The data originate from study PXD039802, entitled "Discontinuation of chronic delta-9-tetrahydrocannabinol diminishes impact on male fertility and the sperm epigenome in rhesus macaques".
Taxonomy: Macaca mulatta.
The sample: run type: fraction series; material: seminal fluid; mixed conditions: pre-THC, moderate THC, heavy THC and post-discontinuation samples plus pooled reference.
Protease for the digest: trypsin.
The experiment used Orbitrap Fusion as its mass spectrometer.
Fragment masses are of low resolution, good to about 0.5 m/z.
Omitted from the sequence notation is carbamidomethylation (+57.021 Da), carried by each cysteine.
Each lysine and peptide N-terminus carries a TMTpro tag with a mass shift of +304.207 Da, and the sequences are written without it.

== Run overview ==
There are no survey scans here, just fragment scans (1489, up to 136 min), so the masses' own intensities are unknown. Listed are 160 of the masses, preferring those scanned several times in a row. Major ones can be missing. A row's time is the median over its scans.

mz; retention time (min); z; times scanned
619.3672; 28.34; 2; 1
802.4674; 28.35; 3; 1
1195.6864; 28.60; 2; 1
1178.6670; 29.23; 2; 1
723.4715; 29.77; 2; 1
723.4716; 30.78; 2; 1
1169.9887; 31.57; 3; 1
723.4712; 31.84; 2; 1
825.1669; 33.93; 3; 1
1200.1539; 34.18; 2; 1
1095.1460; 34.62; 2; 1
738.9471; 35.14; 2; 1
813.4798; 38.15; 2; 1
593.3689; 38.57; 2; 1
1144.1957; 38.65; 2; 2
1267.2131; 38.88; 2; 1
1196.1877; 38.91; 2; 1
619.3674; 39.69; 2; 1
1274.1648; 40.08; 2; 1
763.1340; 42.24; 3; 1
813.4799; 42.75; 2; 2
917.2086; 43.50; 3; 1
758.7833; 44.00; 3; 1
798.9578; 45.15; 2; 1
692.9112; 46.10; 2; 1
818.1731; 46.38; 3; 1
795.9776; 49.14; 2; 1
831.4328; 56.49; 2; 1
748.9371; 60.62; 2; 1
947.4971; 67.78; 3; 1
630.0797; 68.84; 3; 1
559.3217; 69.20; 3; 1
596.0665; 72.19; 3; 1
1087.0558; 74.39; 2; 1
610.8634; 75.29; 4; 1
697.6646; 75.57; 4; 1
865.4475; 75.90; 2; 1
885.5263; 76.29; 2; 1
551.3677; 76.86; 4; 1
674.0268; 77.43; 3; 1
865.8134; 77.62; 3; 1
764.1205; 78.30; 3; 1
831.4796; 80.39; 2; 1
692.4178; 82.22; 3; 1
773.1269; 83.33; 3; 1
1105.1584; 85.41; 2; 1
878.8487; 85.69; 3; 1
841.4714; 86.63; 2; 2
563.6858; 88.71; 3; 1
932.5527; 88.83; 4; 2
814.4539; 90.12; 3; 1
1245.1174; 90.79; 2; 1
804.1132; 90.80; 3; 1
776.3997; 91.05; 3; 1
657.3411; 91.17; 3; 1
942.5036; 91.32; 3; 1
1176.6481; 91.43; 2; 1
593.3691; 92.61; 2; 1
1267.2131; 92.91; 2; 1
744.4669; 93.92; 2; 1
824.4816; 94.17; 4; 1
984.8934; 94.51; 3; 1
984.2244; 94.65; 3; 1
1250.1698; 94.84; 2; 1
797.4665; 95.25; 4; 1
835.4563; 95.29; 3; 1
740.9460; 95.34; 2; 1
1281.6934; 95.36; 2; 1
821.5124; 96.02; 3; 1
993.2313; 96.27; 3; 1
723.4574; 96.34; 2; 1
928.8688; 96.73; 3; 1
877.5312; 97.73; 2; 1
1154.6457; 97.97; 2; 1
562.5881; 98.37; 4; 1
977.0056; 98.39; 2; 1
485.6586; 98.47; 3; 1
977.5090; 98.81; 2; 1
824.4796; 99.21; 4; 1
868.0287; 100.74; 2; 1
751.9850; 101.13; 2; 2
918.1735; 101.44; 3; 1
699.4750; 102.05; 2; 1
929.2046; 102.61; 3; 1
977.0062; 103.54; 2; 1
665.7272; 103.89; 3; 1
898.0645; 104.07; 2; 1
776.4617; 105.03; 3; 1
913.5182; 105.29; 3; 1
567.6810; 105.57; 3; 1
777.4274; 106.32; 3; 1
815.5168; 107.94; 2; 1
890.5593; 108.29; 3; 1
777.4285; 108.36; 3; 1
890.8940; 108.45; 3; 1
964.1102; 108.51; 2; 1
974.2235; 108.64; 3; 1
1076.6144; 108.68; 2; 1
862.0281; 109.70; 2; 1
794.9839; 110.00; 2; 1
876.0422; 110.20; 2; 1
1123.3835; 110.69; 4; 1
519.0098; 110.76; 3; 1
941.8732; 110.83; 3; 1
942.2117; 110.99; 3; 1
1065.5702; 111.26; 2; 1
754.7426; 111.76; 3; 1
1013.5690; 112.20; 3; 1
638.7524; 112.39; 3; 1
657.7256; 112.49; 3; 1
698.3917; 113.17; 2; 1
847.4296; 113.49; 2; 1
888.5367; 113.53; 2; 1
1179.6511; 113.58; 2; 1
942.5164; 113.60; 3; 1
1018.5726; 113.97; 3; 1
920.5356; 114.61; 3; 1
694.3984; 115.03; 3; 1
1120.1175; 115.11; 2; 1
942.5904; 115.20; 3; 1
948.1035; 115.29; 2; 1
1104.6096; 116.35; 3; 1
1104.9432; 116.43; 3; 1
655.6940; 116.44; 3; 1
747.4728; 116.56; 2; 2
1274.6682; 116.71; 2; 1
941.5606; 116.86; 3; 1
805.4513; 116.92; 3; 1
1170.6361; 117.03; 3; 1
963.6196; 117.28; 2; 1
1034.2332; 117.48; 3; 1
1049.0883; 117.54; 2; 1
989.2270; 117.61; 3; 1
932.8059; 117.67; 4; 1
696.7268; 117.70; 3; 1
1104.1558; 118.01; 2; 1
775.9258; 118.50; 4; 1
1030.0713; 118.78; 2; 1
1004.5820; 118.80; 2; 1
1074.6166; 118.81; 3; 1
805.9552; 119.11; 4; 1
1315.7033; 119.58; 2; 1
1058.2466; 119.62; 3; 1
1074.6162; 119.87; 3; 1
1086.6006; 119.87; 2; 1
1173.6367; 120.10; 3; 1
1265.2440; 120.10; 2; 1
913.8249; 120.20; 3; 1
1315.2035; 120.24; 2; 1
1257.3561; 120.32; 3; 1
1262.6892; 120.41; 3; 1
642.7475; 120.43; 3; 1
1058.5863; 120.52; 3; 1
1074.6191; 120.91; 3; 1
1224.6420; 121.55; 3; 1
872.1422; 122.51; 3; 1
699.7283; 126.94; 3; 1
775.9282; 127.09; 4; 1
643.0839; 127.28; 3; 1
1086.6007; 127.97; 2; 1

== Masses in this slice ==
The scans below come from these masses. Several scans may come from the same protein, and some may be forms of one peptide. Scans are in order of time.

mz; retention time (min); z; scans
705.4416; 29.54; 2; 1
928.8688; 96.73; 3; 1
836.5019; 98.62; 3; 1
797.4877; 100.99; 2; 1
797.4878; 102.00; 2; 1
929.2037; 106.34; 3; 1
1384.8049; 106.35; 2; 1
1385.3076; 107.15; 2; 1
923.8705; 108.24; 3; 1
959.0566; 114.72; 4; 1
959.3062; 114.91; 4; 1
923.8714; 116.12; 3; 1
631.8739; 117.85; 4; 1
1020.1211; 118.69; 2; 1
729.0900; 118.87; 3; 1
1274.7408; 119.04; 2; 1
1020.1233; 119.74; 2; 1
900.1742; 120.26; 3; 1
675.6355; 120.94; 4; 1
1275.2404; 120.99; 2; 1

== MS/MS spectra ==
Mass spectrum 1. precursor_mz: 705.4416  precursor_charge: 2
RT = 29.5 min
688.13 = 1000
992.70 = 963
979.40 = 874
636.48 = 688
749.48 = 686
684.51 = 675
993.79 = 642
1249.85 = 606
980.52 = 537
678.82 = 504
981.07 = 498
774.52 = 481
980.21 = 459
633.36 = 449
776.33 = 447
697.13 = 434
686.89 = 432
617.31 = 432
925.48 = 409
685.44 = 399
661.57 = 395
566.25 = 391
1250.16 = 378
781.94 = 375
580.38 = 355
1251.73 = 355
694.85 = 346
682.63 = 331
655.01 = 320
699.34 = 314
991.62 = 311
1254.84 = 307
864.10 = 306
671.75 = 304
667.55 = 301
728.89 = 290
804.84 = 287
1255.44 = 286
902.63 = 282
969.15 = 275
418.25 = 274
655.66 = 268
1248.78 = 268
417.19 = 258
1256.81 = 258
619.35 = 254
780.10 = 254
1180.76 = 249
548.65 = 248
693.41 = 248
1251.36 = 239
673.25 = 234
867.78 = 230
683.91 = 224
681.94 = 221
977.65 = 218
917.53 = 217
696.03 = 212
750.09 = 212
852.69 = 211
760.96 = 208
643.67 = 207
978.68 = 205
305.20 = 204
Candidate: LGWIQGK
Assignment confidence: probable, 90%
Annotated peaks: {"418.25": "b1", "619.35": "y3-17", "633.36": "a3", "636.48": "y3", "661.57": "b3", "749.48": "y4", "774.52": "b4", "902.63": "b5", "992.70": "y6", "993.79": "y6 isotope"}

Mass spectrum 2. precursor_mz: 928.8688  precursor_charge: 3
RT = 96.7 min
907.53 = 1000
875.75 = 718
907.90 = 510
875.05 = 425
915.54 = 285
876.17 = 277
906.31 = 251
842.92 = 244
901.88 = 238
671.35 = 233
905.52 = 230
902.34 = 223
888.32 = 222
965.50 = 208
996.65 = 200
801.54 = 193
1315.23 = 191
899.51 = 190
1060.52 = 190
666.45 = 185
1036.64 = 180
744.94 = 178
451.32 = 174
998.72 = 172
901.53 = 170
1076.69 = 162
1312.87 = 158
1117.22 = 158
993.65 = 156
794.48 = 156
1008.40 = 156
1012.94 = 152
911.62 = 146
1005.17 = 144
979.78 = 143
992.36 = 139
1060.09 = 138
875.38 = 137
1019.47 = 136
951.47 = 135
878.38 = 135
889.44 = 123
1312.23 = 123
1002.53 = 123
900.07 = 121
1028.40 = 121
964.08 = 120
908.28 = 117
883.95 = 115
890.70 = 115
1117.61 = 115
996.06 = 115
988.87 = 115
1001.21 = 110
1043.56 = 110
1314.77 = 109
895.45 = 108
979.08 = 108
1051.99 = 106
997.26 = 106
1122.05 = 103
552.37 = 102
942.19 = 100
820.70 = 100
Candidate: FNKPFVFLM(+15.99)IEQNTK
Assignment confidence: confident, 99%
Annotated peaks: {"451.32": "y1", "552.37": "y2", "666.45": "y3", "744.94": "b7^2+", "794.48": "y4", "801.54": "b8^2+", "875.05": "b9^2+", "905.52": "y5-18", "996.06": "b11^2+", "998.72": "b3", "1036.64": "y6", "1060.09": "b12^2+", "1117.22": "b13^2+"}

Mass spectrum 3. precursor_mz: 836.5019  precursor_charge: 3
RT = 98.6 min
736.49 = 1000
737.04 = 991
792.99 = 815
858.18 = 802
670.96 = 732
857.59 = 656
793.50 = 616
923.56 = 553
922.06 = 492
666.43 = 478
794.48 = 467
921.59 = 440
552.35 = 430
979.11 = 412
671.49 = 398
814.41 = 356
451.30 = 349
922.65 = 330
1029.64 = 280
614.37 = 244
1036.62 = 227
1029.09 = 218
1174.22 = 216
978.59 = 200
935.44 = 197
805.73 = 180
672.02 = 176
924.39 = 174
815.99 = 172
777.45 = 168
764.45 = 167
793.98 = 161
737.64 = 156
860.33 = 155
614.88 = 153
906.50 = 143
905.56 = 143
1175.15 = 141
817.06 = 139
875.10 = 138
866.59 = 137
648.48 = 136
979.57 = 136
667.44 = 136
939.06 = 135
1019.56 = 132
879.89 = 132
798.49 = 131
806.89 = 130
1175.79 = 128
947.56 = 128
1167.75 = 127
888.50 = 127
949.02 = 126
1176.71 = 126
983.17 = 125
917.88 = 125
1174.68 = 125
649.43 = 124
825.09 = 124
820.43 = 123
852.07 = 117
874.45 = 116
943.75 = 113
Relative to scan 2, this peptide measures about 277.10 Da lighter. The peaks in common include that scan's y1, y2, y3, y4 and y6. Moved by the same mass, divided by the ion's charge: scan 2's b9^2+ to 736.49 (b7^2+ here), b11^2+ to 857.59 (b9^2+ here), b12^2+ to 921.59 (b10^2+ here), b13^2+ to 978.59 (b11^2+ here).
Candidate: KPFVFLMIEQNTK
Assignment confidence: confident, 99%
Annotated peaks: {"451.30": "y1", "552.35": "y2", "614.37": "b5^2+", "666.43": "y3", "667.44": "y3 isotope", "670.96": "b6^2+", "736.49": "b7^2+", "777.45": "y4-17", "792.99": "b8^2+", "794.48": "y4", "857.59": "b9^2+", "905.56": "y5-18", "906.50": "y5-17", "921.59": "b10^2+", "923.56": "y5", "924.39": "y5 isotope", "978.59": "b11^2+", "1029.09": "b12^2+", "1036.62": "y6", "1167.75": "y7"}

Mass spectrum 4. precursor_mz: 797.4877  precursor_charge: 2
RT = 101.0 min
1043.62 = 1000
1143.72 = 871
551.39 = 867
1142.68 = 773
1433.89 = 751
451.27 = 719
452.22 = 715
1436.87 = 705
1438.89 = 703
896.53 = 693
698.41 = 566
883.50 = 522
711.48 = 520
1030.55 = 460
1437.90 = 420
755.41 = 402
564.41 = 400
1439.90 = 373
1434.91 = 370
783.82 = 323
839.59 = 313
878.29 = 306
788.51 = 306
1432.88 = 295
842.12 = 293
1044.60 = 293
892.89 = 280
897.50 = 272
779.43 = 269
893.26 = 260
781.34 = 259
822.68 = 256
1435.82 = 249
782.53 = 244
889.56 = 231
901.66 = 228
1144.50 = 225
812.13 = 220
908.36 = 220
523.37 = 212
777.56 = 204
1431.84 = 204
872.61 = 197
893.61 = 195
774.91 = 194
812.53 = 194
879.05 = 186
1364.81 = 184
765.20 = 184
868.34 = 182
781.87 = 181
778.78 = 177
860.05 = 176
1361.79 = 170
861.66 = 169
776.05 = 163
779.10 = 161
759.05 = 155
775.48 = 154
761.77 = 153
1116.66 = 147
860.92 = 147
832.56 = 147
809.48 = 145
Candidate: FVFGGAFLK
Assignment confidence: confident, 99%
Annotated peaks: {"451.27": "y1", "523.37": "a2", "551.39": "b2", "564.41": "y2", "698.41": "b3", "711.48": "y3", "755.41": "b4", "782.53": "y4", "788.51": "prec-18^2+", "812.53": "b5", "839.59": "y5", "883.50": "b6", "896.53": "y6", "897.50": "y6 isotope", "1030.55": "b7", "1043.62": "y7", "1044.60": "y7 isotope", "1142.68": "y8", "1143.72": "b8"}

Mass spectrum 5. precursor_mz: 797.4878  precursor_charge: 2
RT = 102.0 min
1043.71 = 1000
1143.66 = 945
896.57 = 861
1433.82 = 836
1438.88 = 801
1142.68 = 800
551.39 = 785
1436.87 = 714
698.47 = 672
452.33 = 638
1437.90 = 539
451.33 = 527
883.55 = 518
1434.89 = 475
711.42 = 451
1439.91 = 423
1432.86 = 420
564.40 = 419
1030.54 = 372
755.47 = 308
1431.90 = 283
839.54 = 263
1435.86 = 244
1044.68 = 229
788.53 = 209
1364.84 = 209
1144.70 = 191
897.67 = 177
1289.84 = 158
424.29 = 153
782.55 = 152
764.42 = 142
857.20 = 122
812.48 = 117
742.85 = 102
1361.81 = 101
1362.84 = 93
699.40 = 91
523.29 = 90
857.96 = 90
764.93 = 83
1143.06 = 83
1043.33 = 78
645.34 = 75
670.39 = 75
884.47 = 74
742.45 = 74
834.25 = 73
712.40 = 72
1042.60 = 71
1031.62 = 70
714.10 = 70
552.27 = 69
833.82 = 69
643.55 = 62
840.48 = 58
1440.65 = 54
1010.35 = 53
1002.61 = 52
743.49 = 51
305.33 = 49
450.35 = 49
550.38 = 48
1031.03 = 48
The same precursor as scan 4. Recurring here: that scan's y1, y2, y3, y4, y5, y6, y7 and y8.
Candidate: FVFGGAFLK
Assignment confidence: confident, 99%
Annotated peaks: {"424.29": "a1", "451.33": "y1", "452.33": "b1", "523.29": "a2", "551.39": "b2", "552.27": "b2 isotope", "564.40": "y2", "670.39": "a3", "698.47": "b3", "699.40": "b3 isotope", "711.42": "y3", "712.40": "y3 isotope", "755.47": "b4", "782.55": "y4", "788.53": "prec-18^2+", "812.48": "b5", "839.54": "y5", "840.48": "y5 isotope", "883.55": "b6", "884.47": "b6 isotope", "896.57": "y6", "897.67": "y6 isotope", "1002.61": "a7", "1030.54": "b7", "1043.71": "y7", "1044.68": "y7 isotope", "1142.68": "y8", "1143.66": "b8", "1144.70": "b8 isotope"}

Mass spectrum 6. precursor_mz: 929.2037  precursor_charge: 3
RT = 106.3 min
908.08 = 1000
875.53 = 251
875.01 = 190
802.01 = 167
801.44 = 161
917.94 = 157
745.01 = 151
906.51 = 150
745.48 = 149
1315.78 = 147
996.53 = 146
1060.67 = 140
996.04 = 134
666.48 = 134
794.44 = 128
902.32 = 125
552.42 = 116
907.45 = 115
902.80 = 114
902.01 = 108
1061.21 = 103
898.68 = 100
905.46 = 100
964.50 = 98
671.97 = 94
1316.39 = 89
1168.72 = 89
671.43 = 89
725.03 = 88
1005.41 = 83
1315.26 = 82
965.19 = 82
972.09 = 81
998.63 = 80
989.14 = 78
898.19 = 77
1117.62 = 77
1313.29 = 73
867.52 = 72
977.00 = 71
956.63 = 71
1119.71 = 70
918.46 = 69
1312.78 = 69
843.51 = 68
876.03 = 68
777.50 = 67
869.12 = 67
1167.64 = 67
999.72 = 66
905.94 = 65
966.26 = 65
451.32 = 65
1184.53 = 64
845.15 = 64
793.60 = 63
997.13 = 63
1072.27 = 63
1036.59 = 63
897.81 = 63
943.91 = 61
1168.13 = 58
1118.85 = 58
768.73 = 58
Relative to scan 2, the neutral mass is about 1.00 Da heavier. The peaks in common include that scan's b9^2+, b11^2+, b13^2+, y1, y2, y3, y4 and y6.
Candidate: FN(+0.98)KPFVFLM(+15.99)IEQNTK
Assignment confidence: possible, 50%
Next best: FNKPFVFLM(+15.99)IEQNTK selected as M+1 (unlikely, 25%)
Either deamidation, or the instrument picked a heavier isotope.
Annotated peaks under the best match: {"451.32": "y1", "552.42": "y2", "666.48": "y3", "671.97": "b6^2+", "745.48": "b7^2+", "777.50": "y4-17", "794.44": "y4", "802.01": "b8^2+", "875.53": "b9^2+", "905.46": "y5-18", "906.51": "y5-17", "996.53": "b11^2+", "1036.59": "y6", "1060.67": "b12^2+", "1117.62": "b13^2+", "1167.64": "y14^2+"}

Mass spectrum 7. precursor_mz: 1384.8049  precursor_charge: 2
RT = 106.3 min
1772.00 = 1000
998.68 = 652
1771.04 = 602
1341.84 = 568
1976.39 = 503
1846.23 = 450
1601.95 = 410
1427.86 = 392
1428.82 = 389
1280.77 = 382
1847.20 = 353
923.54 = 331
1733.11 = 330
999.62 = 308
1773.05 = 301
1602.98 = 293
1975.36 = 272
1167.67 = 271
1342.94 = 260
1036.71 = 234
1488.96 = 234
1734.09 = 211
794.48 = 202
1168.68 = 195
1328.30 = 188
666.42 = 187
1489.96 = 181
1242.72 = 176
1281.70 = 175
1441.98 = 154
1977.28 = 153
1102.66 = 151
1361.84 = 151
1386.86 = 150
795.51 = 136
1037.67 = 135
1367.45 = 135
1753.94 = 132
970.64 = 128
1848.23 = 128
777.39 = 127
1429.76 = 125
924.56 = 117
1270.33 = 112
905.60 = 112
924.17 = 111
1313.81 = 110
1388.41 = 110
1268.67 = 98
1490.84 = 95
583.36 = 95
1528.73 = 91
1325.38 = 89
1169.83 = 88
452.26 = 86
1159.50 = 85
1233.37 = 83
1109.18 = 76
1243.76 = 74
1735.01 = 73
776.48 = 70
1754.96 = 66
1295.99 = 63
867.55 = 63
Compared with scan 2, the neutral mass is about 15.99 Da lighter. The peaks in common include scan 2's b3, y3, y4 and y6. Shifted by that mass, divided by the ion's charge: that scan's b13^2+ to 1109.18.
Candidate: FNKPFVFLMIEQNTK
Assignment confidence: confident, 99%
Annotated peaks: {"452.26": "b1", "666.42": "y3", "776.48": "y4-18", "794.48": "y4", "905.60": "y5-18", "923.54": "y5", "970.64": "a3", "998.68": "b3", "999.62": "b3 isotope", "1036.71": "y6", "1037.67": "y6 isotope", "1109.18": "b13^2+", "1159.50": "y14^2+", "1167.67": "y7", "1168.68": "y7 isotope", "1242.72": "b5", "1243.76": "b5 isotope", "1280.77": "y8", "1281.70": "y8 isotope", "1313.81": "a6", "1341.84": "b6", "1342.94": "b6 isotope", "1427.86": "y9", "1428.82": "y9 isotope", "1488.96": "b7", "1489.96": "b7 isotope", "1601.95": "b8", "1602.98": "b8 isotope", "1733.11": "b9", "1734.09": "b9 isotope", "1753.94": "y12-17", "1754.96": "y12-17 isotope", "1771.04": "y12", "1846.23": "b10", "1847.20": "b10 isotope"}

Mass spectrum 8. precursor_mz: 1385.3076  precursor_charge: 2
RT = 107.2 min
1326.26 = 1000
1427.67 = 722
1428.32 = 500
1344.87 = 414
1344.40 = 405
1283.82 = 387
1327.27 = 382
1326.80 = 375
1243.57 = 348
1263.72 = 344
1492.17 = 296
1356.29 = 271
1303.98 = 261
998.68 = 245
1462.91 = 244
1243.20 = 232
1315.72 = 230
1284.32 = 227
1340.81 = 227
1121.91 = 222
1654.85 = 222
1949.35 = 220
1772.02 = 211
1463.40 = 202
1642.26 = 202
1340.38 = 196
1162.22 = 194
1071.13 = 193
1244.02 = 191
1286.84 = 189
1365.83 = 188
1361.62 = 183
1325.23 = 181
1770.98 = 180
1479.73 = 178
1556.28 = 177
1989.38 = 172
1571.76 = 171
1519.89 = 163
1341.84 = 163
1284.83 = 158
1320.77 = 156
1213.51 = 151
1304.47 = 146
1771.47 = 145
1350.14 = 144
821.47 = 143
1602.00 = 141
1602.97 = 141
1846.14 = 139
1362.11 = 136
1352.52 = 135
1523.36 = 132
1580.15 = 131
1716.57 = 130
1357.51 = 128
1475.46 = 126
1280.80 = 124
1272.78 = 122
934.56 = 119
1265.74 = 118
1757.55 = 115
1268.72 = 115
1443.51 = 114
Candidate: FNKPFVFLMIEQNTK selected as M+1
Assignment confidence: likely, 65%
Annotated peaks: {"998.68": "b3", "1263.72": "y8-17", "1280.80": "y8", "1427.67": "y9", "1602.00": "b8", "1602.97": "b8 isotope", "1770.98": "y12", "1846.14": "b10"}

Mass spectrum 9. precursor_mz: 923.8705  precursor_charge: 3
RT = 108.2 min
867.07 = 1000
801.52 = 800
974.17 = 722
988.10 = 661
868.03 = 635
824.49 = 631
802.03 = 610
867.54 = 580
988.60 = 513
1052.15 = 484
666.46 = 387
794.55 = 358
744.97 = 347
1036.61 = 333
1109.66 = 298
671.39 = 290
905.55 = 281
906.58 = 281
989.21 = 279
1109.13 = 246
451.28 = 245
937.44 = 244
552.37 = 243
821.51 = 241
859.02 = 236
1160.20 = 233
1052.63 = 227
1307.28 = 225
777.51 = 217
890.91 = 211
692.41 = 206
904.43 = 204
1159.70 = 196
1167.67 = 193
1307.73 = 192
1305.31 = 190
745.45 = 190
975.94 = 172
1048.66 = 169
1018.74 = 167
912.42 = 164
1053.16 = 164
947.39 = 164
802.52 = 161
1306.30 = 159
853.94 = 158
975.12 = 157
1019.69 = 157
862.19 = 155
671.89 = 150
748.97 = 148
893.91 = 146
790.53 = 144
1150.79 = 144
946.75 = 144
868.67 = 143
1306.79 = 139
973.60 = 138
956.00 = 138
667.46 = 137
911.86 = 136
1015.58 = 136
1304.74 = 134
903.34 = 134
Candidate: FNKPFVFLMIEQNTK selected as M+1
Assignment confidence: likely, 70%
Next best: FN(+0.98)KPFVFLMIEQNTK (unlikely, 15%)
Annotated peaks under the best match: {"451.28": "y1", "552.37": "y2", "666.46": "y3", "667.46": "y3 isotope", "671.39": "b6^2+", "744.97": "b7^2+", "794.55": "y4", "801.52": "b8^2+", "867.07": "b9^2+", "905.55": "y5-18", "988.10": "b11^2+", "1036.61": "y6", "1052.15": "b12^2+", "1109.13": "b13^2+", "1167.67": "y7"}

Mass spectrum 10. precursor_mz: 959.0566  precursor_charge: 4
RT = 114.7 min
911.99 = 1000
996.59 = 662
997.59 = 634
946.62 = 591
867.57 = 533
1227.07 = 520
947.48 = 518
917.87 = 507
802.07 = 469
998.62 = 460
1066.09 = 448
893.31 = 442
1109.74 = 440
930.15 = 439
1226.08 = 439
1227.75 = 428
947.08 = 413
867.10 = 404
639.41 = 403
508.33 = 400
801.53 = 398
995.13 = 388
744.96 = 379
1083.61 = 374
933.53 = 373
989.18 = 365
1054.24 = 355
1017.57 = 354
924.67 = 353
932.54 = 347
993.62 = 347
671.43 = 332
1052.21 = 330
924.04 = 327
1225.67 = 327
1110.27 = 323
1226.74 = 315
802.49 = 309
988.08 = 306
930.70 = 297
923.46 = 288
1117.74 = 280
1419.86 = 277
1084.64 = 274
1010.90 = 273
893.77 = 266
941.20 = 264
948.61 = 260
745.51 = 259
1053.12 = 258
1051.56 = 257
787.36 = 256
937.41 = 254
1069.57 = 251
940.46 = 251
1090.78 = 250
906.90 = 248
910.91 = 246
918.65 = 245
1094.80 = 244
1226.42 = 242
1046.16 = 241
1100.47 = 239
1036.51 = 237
Candidate: FNKPFVFLMIEQNTKSPLFMGK
Assignment confidence: confident, 99%
Annotated peaks: {"508.33": "y2", "639.41": "y3", "671.43": "b6^2+", "744.96": "b7^2+ or y14^3+", "801.53": "b8^2+", "867.10": "b9^2+", "917.87": "b15^3+", "923.46": "b10^2+", "930.15": "y11^2+", "988.08": "b11^2+", "996.59": "y6", "1051.56": "y13^2+", "1052.21": "b12^2+", "1083.61": "y7", "1084.64": "y7 isotope"}

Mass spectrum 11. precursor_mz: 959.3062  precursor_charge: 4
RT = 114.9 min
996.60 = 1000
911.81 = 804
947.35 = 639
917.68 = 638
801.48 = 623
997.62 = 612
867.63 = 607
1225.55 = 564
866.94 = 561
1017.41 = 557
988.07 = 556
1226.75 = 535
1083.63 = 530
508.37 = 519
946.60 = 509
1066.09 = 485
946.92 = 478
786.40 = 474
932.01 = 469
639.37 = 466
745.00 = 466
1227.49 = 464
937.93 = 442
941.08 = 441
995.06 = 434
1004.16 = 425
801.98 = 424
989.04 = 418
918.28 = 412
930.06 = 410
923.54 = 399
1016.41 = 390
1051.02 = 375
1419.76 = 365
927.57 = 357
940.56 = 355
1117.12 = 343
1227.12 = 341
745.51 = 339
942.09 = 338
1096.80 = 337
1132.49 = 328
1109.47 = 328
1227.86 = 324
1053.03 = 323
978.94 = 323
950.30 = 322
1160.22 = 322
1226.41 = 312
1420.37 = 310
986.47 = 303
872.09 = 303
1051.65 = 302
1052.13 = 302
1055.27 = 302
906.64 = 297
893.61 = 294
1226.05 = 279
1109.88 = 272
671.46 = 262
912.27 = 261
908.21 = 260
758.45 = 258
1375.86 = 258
Candidate: FNKPFVFLMIEQNTKSPLFMGK selected as M+1
Assignment confidence: possible, 55%
Next best: FNKPFVFLMIEQ(+0.98)NTKSPLFMGK (unlikely, 20%); FNKPFVFLMIEQN(+0.98)TKSPLFMGK (unlikely, 15%)
Annotated peaks under the best match: {"508.37": "y2", "639.37": "y3", "671.46": "b6^2+", "745.00": "b7^2+ or y14^3+", "758.45": "y8^2+", "786.40": "y4", "801.48": "b8^2+", "923.54": "b10^2+", "930.06": "y11^2+", "988.07": "b11^2+", "995.06": "y12^2+", "996.60": "y6", "997.62": "y6 isotope", "1051.02": "y13^2+", "1083.63": "y7", "1109.47": "b13^2+ or b20^3+", "1117.12": "y14^2+", "1375.86": "b15^2+"}

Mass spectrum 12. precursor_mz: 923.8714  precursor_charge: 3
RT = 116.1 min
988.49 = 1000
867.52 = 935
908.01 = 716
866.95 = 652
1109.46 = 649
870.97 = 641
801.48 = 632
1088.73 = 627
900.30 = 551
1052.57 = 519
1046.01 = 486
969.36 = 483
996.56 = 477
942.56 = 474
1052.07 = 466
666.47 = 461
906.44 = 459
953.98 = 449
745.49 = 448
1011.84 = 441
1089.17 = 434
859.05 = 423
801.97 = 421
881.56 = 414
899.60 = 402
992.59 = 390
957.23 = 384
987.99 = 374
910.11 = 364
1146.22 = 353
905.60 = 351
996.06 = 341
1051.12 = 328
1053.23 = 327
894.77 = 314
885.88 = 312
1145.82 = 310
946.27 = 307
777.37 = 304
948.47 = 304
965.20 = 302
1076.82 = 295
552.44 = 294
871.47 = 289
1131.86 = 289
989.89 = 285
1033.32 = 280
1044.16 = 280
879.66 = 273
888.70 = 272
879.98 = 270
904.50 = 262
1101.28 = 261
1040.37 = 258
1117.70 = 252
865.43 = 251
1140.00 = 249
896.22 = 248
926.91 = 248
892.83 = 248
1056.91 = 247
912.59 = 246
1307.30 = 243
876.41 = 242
Compared with scan 2, this peptide measures about 14.99 Da lighter. Shared peaks include that scan's b8^2+, y2 and y3. Moved by the same mass, divided by the ion's charge: that scan's b9^2+ to 867.52, b11^2+ to 988.49, b12^2+ to 1052.57.
Candidate: FN(+0.98)KPFVFLMIEQNTK
Assignment confidence: possible, 60%
Next best: FNKPFVFLMIEQNTK selected as M+1 (unlikely, 30%)
Either deamidation, or the instrument picked a heavier isotope.
Annotated peaks under the best match: {"552.44": "y2", "666.47": "y3", "745.49": "b7^2+", "801.97": "b8^2+", "867.52": "b9^2+", "885.88": "y12^2+", "988.49": "b11^2+", "1052.57": "b12^2+"}

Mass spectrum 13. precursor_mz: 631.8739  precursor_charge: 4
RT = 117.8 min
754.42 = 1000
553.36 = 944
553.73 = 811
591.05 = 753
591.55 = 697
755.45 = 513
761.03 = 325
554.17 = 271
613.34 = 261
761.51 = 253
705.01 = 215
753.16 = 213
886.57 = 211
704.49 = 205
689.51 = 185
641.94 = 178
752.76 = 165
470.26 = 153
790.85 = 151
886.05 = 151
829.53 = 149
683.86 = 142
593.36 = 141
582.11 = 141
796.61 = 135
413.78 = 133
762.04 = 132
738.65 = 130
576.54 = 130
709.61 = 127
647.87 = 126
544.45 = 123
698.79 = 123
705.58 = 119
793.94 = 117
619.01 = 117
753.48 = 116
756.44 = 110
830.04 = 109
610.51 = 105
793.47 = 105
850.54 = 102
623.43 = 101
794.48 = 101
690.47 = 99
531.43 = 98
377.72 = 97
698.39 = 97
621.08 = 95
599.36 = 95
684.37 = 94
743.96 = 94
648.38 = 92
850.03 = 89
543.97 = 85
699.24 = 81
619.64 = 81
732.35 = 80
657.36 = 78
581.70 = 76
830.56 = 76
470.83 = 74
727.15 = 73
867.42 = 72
Candidate: SLALHLIQNILHIPPQYLH
Assignment confidence: confident, 99%
Annotated peaks: {"553.36": "b12^3+", "591.05": "b8^2+ or b13^3+", "647.87": "b9^2+", "657.36": "y5", "689.51": "b4", "690.47": "b4 isotope", "704.49": "b10^2+", "754.42": "y6", "755.45": "y6 isotope", "761.03": "b11^2+", "793.47": "y13^2+", "829.53": "b12^2+", "850.03": "y14^2+", "867.42": "y7", "886.05": "b13^2+"}

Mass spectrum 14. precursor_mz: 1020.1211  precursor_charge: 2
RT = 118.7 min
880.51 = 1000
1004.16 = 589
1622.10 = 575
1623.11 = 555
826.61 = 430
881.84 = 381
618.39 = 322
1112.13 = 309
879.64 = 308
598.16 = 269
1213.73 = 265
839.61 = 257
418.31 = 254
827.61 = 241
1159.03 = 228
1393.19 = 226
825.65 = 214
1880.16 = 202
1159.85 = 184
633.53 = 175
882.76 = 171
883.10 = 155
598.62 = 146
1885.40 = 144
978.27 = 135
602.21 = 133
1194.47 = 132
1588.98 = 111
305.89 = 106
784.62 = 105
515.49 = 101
Candidate: LPVLVWFPGGAFK
Assignment confidence: confident, 99%
Annotated peaks: {"418.31": "b1", "515.49": "b2", "598.16": "y2", "826.61": "b5", "827.61": "b5 isotope", "880.51": "y6", "1213.73": "y8", "1588.98": "b12", "1622.10": "y12", "1623.11": "y12 isotope"}

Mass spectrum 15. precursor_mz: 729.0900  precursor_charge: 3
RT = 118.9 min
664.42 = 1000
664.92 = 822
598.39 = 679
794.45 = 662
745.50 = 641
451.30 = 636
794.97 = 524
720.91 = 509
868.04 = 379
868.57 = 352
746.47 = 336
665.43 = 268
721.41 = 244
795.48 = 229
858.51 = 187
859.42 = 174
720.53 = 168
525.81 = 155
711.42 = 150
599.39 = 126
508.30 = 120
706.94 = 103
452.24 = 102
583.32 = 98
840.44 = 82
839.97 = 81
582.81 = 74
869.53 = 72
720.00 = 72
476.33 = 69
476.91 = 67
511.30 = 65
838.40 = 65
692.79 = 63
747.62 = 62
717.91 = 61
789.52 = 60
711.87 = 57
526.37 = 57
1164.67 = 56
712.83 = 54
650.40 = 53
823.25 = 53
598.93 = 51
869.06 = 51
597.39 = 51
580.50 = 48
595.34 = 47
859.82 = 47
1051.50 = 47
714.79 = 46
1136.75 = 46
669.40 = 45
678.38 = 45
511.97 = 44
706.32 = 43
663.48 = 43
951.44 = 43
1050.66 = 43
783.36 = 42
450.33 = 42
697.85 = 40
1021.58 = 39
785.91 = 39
Candidate: DTVFALVNYIFFK
Assignment confidence: confident, 99%
Annotated peaks: {"451.30": "y1", "452.24": "y1 isotope", "476.33": "b6^2+", "525.81": "b7^2+", "583.32": "b8^2+", "598.39": "y2", "664.42": "b9^2+", "720.91": "b10^2+", "745.50": "y3", "746.47": "y3 isotope", "794.45": "b11^2+", "838.40": "b5", "840.44": "y4-18", "858.51": "y4", "868.04": "b12^2+", "951.44": "b6", "1021.58": "y5", "1050.66": "b7", "1164.67": "b8"}

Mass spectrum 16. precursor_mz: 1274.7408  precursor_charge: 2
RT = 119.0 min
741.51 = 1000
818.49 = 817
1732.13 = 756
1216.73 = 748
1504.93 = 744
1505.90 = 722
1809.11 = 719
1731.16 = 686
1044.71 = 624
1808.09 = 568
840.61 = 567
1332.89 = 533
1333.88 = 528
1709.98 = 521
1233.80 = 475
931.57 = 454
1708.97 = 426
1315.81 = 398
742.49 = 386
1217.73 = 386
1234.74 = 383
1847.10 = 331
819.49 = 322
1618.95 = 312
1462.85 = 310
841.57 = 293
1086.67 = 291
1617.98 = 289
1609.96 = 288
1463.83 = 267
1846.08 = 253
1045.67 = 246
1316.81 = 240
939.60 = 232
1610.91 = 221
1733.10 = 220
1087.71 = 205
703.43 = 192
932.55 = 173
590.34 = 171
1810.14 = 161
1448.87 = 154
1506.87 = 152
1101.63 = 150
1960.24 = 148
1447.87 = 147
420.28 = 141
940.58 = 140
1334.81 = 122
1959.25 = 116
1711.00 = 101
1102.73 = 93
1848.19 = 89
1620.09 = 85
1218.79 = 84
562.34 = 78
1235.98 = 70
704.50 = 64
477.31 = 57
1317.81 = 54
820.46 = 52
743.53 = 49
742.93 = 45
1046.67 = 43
Candidate: DGLLDLLGDVFFVVPALITAR
Assignment confidence: confident, 99%
Annotated peaks: {"420.28": "b1", "477.31": "b2", "562.34": "a3", "590.34": "b3", "703.43": "b4", "704.50": "b4 isotope", "741.51": "y7", "742.49": "y7 isotope", "818.49": "b5", "819.49": "b5 isotope", "840.61": "y8", "841.57": "y8 isotope", "931.57": "b6", "932.55": "b6 isotope", "939.60": "y9", "940.58": "y9 isotope", "1044.71": "b7", "1045.67": "b7 isotope", "1086.67": "y10", "1087.71": "y10 isotope", "1101.63": "b8", "1102.73": "b8 isotope", "1216.73": "b9", "1217.73": "b9 isotope", "1233.80": "y11", "1234.74": "y11 isotope", "1315.81": "b10", "1316.81": "b10 isotope", "1332.89": "y12", "1333.88": "y12 isotope", "1447.87": "y13", "1448.87": "y13 isotope", "1462.85": "b11", "1463.83": "b11 isotope", "1504.93": "y14", "1505.90": "y14 isotope", "1609.96": "b12", "1610.91": "b12 isotope", "1617.98": "y15", "1618.95": "y15 isotope", "1708.97": "b13", "1709.98": "b13 isotope", "1731.16": "y16", "1732.13": "y16 isotope", "1808.09": "b14", "1809.11": "b14 isotope", "1846.08": "y17", "1847.10": "y17 isotope", "1959.25": "y18", "1960.24": "y18 isotope"}

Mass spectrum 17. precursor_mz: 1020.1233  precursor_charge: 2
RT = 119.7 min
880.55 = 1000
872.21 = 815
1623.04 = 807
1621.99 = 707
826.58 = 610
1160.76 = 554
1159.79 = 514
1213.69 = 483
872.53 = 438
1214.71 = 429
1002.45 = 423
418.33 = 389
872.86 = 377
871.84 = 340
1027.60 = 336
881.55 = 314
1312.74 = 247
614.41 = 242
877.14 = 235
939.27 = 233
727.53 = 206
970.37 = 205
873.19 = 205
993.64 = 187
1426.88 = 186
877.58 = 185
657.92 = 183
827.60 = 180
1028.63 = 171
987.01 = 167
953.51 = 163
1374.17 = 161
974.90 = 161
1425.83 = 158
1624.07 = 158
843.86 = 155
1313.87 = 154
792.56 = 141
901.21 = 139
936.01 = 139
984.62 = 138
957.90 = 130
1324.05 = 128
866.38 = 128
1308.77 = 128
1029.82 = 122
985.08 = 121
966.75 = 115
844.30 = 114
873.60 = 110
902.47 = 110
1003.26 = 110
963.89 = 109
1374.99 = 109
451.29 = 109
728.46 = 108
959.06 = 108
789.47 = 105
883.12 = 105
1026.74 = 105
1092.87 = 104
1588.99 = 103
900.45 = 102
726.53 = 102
The same precursor as scan 14. The peaks in common include that scan's b1, b5, b12, y6, y8 and y12.
Candidate: LPVLVWFPGGAFK
Assignment confidence: confident, 99%
Annotated peaks: {"418.33": "b1", "451.29": "y1", "614.41": "b3", "726.53": "y4", "727.53": "b4", "728.46": "b4 isotope", "826.58": "b5", "827.60": "b5 isotope", "880.55": "y6", "881.55": "y6 isotope", "1027.60": "y7", "1028.63": "y7 isotope", "1159.79": "b7", "1213.69": "y8", "1214.71": "y8 isotope", "1312.74": "y9", "1425.83": "y10", "1588.99": "b12", "1621.99": "y12", "1623.04": "y12 isotope"}

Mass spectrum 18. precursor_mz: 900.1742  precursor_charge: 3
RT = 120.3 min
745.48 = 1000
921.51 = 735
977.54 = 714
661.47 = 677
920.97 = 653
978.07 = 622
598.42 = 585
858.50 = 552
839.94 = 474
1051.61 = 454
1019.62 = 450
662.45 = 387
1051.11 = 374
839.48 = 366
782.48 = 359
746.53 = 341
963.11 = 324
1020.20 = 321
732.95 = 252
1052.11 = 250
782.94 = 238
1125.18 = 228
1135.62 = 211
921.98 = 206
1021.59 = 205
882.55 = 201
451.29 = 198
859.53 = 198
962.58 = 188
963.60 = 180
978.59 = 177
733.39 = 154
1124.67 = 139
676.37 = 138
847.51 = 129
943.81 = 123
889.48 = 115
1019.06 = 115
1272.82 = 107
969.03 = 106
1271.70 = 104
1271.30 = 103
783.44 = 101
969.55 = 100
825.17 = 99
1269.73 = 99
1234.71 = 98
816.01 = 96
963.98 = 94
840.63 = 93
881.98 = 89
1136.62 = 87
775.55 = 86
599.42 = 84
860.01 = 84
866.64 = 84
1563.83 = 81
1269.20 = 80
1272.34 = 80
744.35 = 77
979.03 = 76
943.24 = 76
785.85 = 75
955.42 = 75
Compared with scan 15, the neutral mass is about 513.25 Da heavier. The peaks in common include scan 15's y1, y2, y3, y4 and y5. Moved by the same mass, divided by the ion's charge: scan 15's b6^2+ to 732.95 (b10^2+ here), b7 to 1563.83 (b11 here), b7^2+ to 782.48 (b11^2+ here), b8^2+ to 839.94 (b12^2+ here), b9^2+ to 920.97 (b13^2+ here).
Candidate: ELDRDTVFALVNYIFFK
Assignment confidence: confident, 99%
Annotated peaks: {"451.29": "y1", "598.42": "y2", "599.42": "y2 isotope", "676.37": "b9^2+", "732.95": "b10^2+", "745.48": "y3", "746.53": "y3 isotope", "782.48": "b11^2+", "839.94": "b12^2+", "858.50": "y4", "859.53": "y4 isotope", "920.97": "b13^2+", "969.03": "b14-17^2+ or b14-18^2+", "977.54": "b14^2+", "1019.06": "y14^2+", "1021.59": "y5", "1051.11": "b15^2+", "1135.62": "y6", "1136.62": "y6 isotope", "1234.71": "y7", "1563.83": "b11"}

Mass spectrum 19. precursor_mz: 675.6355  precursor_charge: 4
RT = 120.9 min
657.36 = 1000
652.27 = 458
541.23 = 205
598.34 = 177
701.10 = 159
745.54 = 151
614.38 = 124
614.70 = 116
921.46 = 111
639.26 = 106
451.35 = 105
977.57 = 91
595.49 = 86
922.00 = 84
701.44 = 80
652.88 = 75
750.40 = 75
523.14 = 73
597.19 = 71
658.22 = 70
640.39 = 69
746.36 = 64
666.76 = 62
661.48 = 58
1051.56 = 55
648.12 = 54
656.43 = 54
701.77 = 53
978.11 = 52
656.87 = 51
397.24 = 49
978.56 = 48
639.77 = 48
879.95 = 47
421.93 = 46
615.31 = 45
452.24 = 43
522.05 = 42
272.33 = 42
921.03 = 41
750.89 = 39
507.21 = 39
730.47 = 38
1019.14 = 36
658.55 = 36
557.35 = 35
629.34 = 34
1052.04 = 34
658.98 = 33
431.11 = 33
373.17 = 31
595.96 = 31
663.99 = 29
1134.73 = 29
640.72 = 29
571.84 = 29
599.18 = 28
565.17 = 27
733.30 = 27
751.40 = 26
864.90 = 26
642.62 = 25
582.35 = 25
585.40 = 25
Candidate: ELDRDTVFALVNYIFFK selected as M+1
Assignment confidence: likely, 75%
Annotated peaks: {"451.35": "y1", "452.24": "y1 isotope", "598.34": "y2", "599.18": "y2 isotope", "652.27": "b14^3+", "745.54": "y3", "746.36": "y3 isotope", "921.46": "b13^2+", "977.57": "b14^2+", "1019.14": "y14^2+"}

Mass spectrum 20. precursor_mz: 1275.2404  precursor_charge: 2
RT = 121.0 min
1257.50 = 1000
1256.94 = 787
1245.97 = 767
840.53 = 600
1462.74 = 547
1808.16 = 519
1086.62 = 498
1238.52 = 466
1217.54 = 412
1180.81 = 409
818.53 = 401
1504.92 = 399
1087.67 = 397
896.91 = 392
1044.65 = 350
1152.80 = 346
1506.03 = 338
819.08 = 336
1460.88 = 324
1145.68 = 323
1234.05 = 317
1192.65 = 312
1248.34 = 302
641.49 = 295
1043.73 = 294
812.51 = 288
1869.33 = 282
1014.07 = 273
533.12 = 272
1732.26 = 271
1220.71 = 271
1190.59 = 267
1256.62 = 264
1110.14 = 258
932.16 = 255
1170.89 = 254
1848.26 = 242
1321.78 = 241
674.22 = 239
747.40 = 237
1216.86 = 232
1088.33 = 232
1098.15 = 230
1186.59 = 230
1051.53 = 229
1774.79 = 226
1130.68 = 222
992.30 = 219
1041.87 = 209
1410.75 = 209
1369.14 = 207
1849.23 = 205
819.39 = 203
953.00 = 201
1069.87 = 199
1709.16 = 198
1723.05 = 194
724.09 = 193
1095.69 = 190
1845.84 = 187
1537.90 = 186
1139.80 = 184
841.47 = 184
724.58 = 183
Candidate: DGLLDLLGDVFFVVPALITAR selected as M+1
Assignment confidence: probable, 85%
Annotated peaks: {"724.58": "y13^2+ or y7-17", "818.53": "b5", "840.53": "y8", "841.47": "y8 isotope", "1044.65": "b7", "1086.62": "y10", "1087.67": "y10 isotope", "1216.86": "b9 or y11-17", "1234.05": "y11", "1462.74": "b11", "1504.92": "y14", "1506.03": "y14 isotope", "1709.16": "b13", "1808.16": "b14", "1845.84": "y17"}

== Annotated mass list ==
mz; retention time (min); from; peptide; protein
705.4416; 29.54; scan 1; LGWIQGK; CES5A
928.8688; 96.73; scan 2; FNKPFVFLM(+15.99)IEQNTK; SERPINA1
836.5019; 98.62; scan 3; KPFVFLMIEQNTK; SERPINA1
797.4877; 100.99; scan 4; FVFGGAFLK; CES5A
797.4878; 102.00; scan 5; FVFGGAFLK; CES5A
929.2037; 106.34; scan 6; FN(+0.98)KPFVFLM(+15.99)IEQNTK (uncertain); SERPINA1, if the peptide is right
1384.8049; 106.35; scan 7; FNKPFVFLMIEQNTK; SERPINA1
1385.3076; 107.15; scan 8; FNKPFVFLMIEQNTK selected as M+1 (uncertain); SERPINA1, if the peptide is right
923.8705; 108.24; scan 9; FNKPFVFLMIEQNTK selected as M+1 (modification uncertain); SERPINA1
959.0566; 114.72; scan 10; FNKPFVFLMIEQNTKSPLFMGK; SERPINA1
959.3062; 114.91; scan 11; FNKPFVFLMIEQNTKSPLFMGK selected as M+1 (modification uncertain); SERPINA1
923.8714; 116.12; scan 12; FN(+0.98)KPFVFLMIEQNTK (uncertain); SERPINA1
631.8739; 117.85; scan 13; SLALHLIQNILHIPPQYLH; CES5A
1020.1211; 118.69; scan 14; LPVLVWFPGGAFK; CES5A
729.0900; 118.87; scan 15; DTVFALVNYIFFK; SERPINA1
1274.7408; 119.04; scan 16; DGLLDLLGDVFFVVPALITAR; CES5A
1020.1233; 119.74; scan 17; LPVLVWFPGGAFK; CES5A
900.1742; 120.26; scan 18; ELDRDTVFALVNYIFFK; SERPINA1
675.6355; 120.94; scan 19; ELDRDTVFALVNYIFFK selected as M+1 (uncertain); SERPINA1, if the peptide is right
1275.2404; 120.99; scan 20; DGLLDLLGDVFFVVPALITAR selected as M+1; CES5A

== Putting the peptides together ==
- Scans 1, 4, 5, 13, 14, 16, 17 and 20: 5 peptides of Carboxylic ester hydrolase (CES5A, F7AIM4). These scans cover residues 66-72, 166-178, 393-411, 429-449 and 488-496 of its 604 residues.
- Scans 2, 3, 7, 9, 10, 11, 12, 15 and 18: 5 peptides of Alpha-1-antitrypsin (SERPINA1, F6U0C8). These scans cover residues 239-255 and 430-451 of its 458 residues. Scans 6, 8 and 19 may belong here too.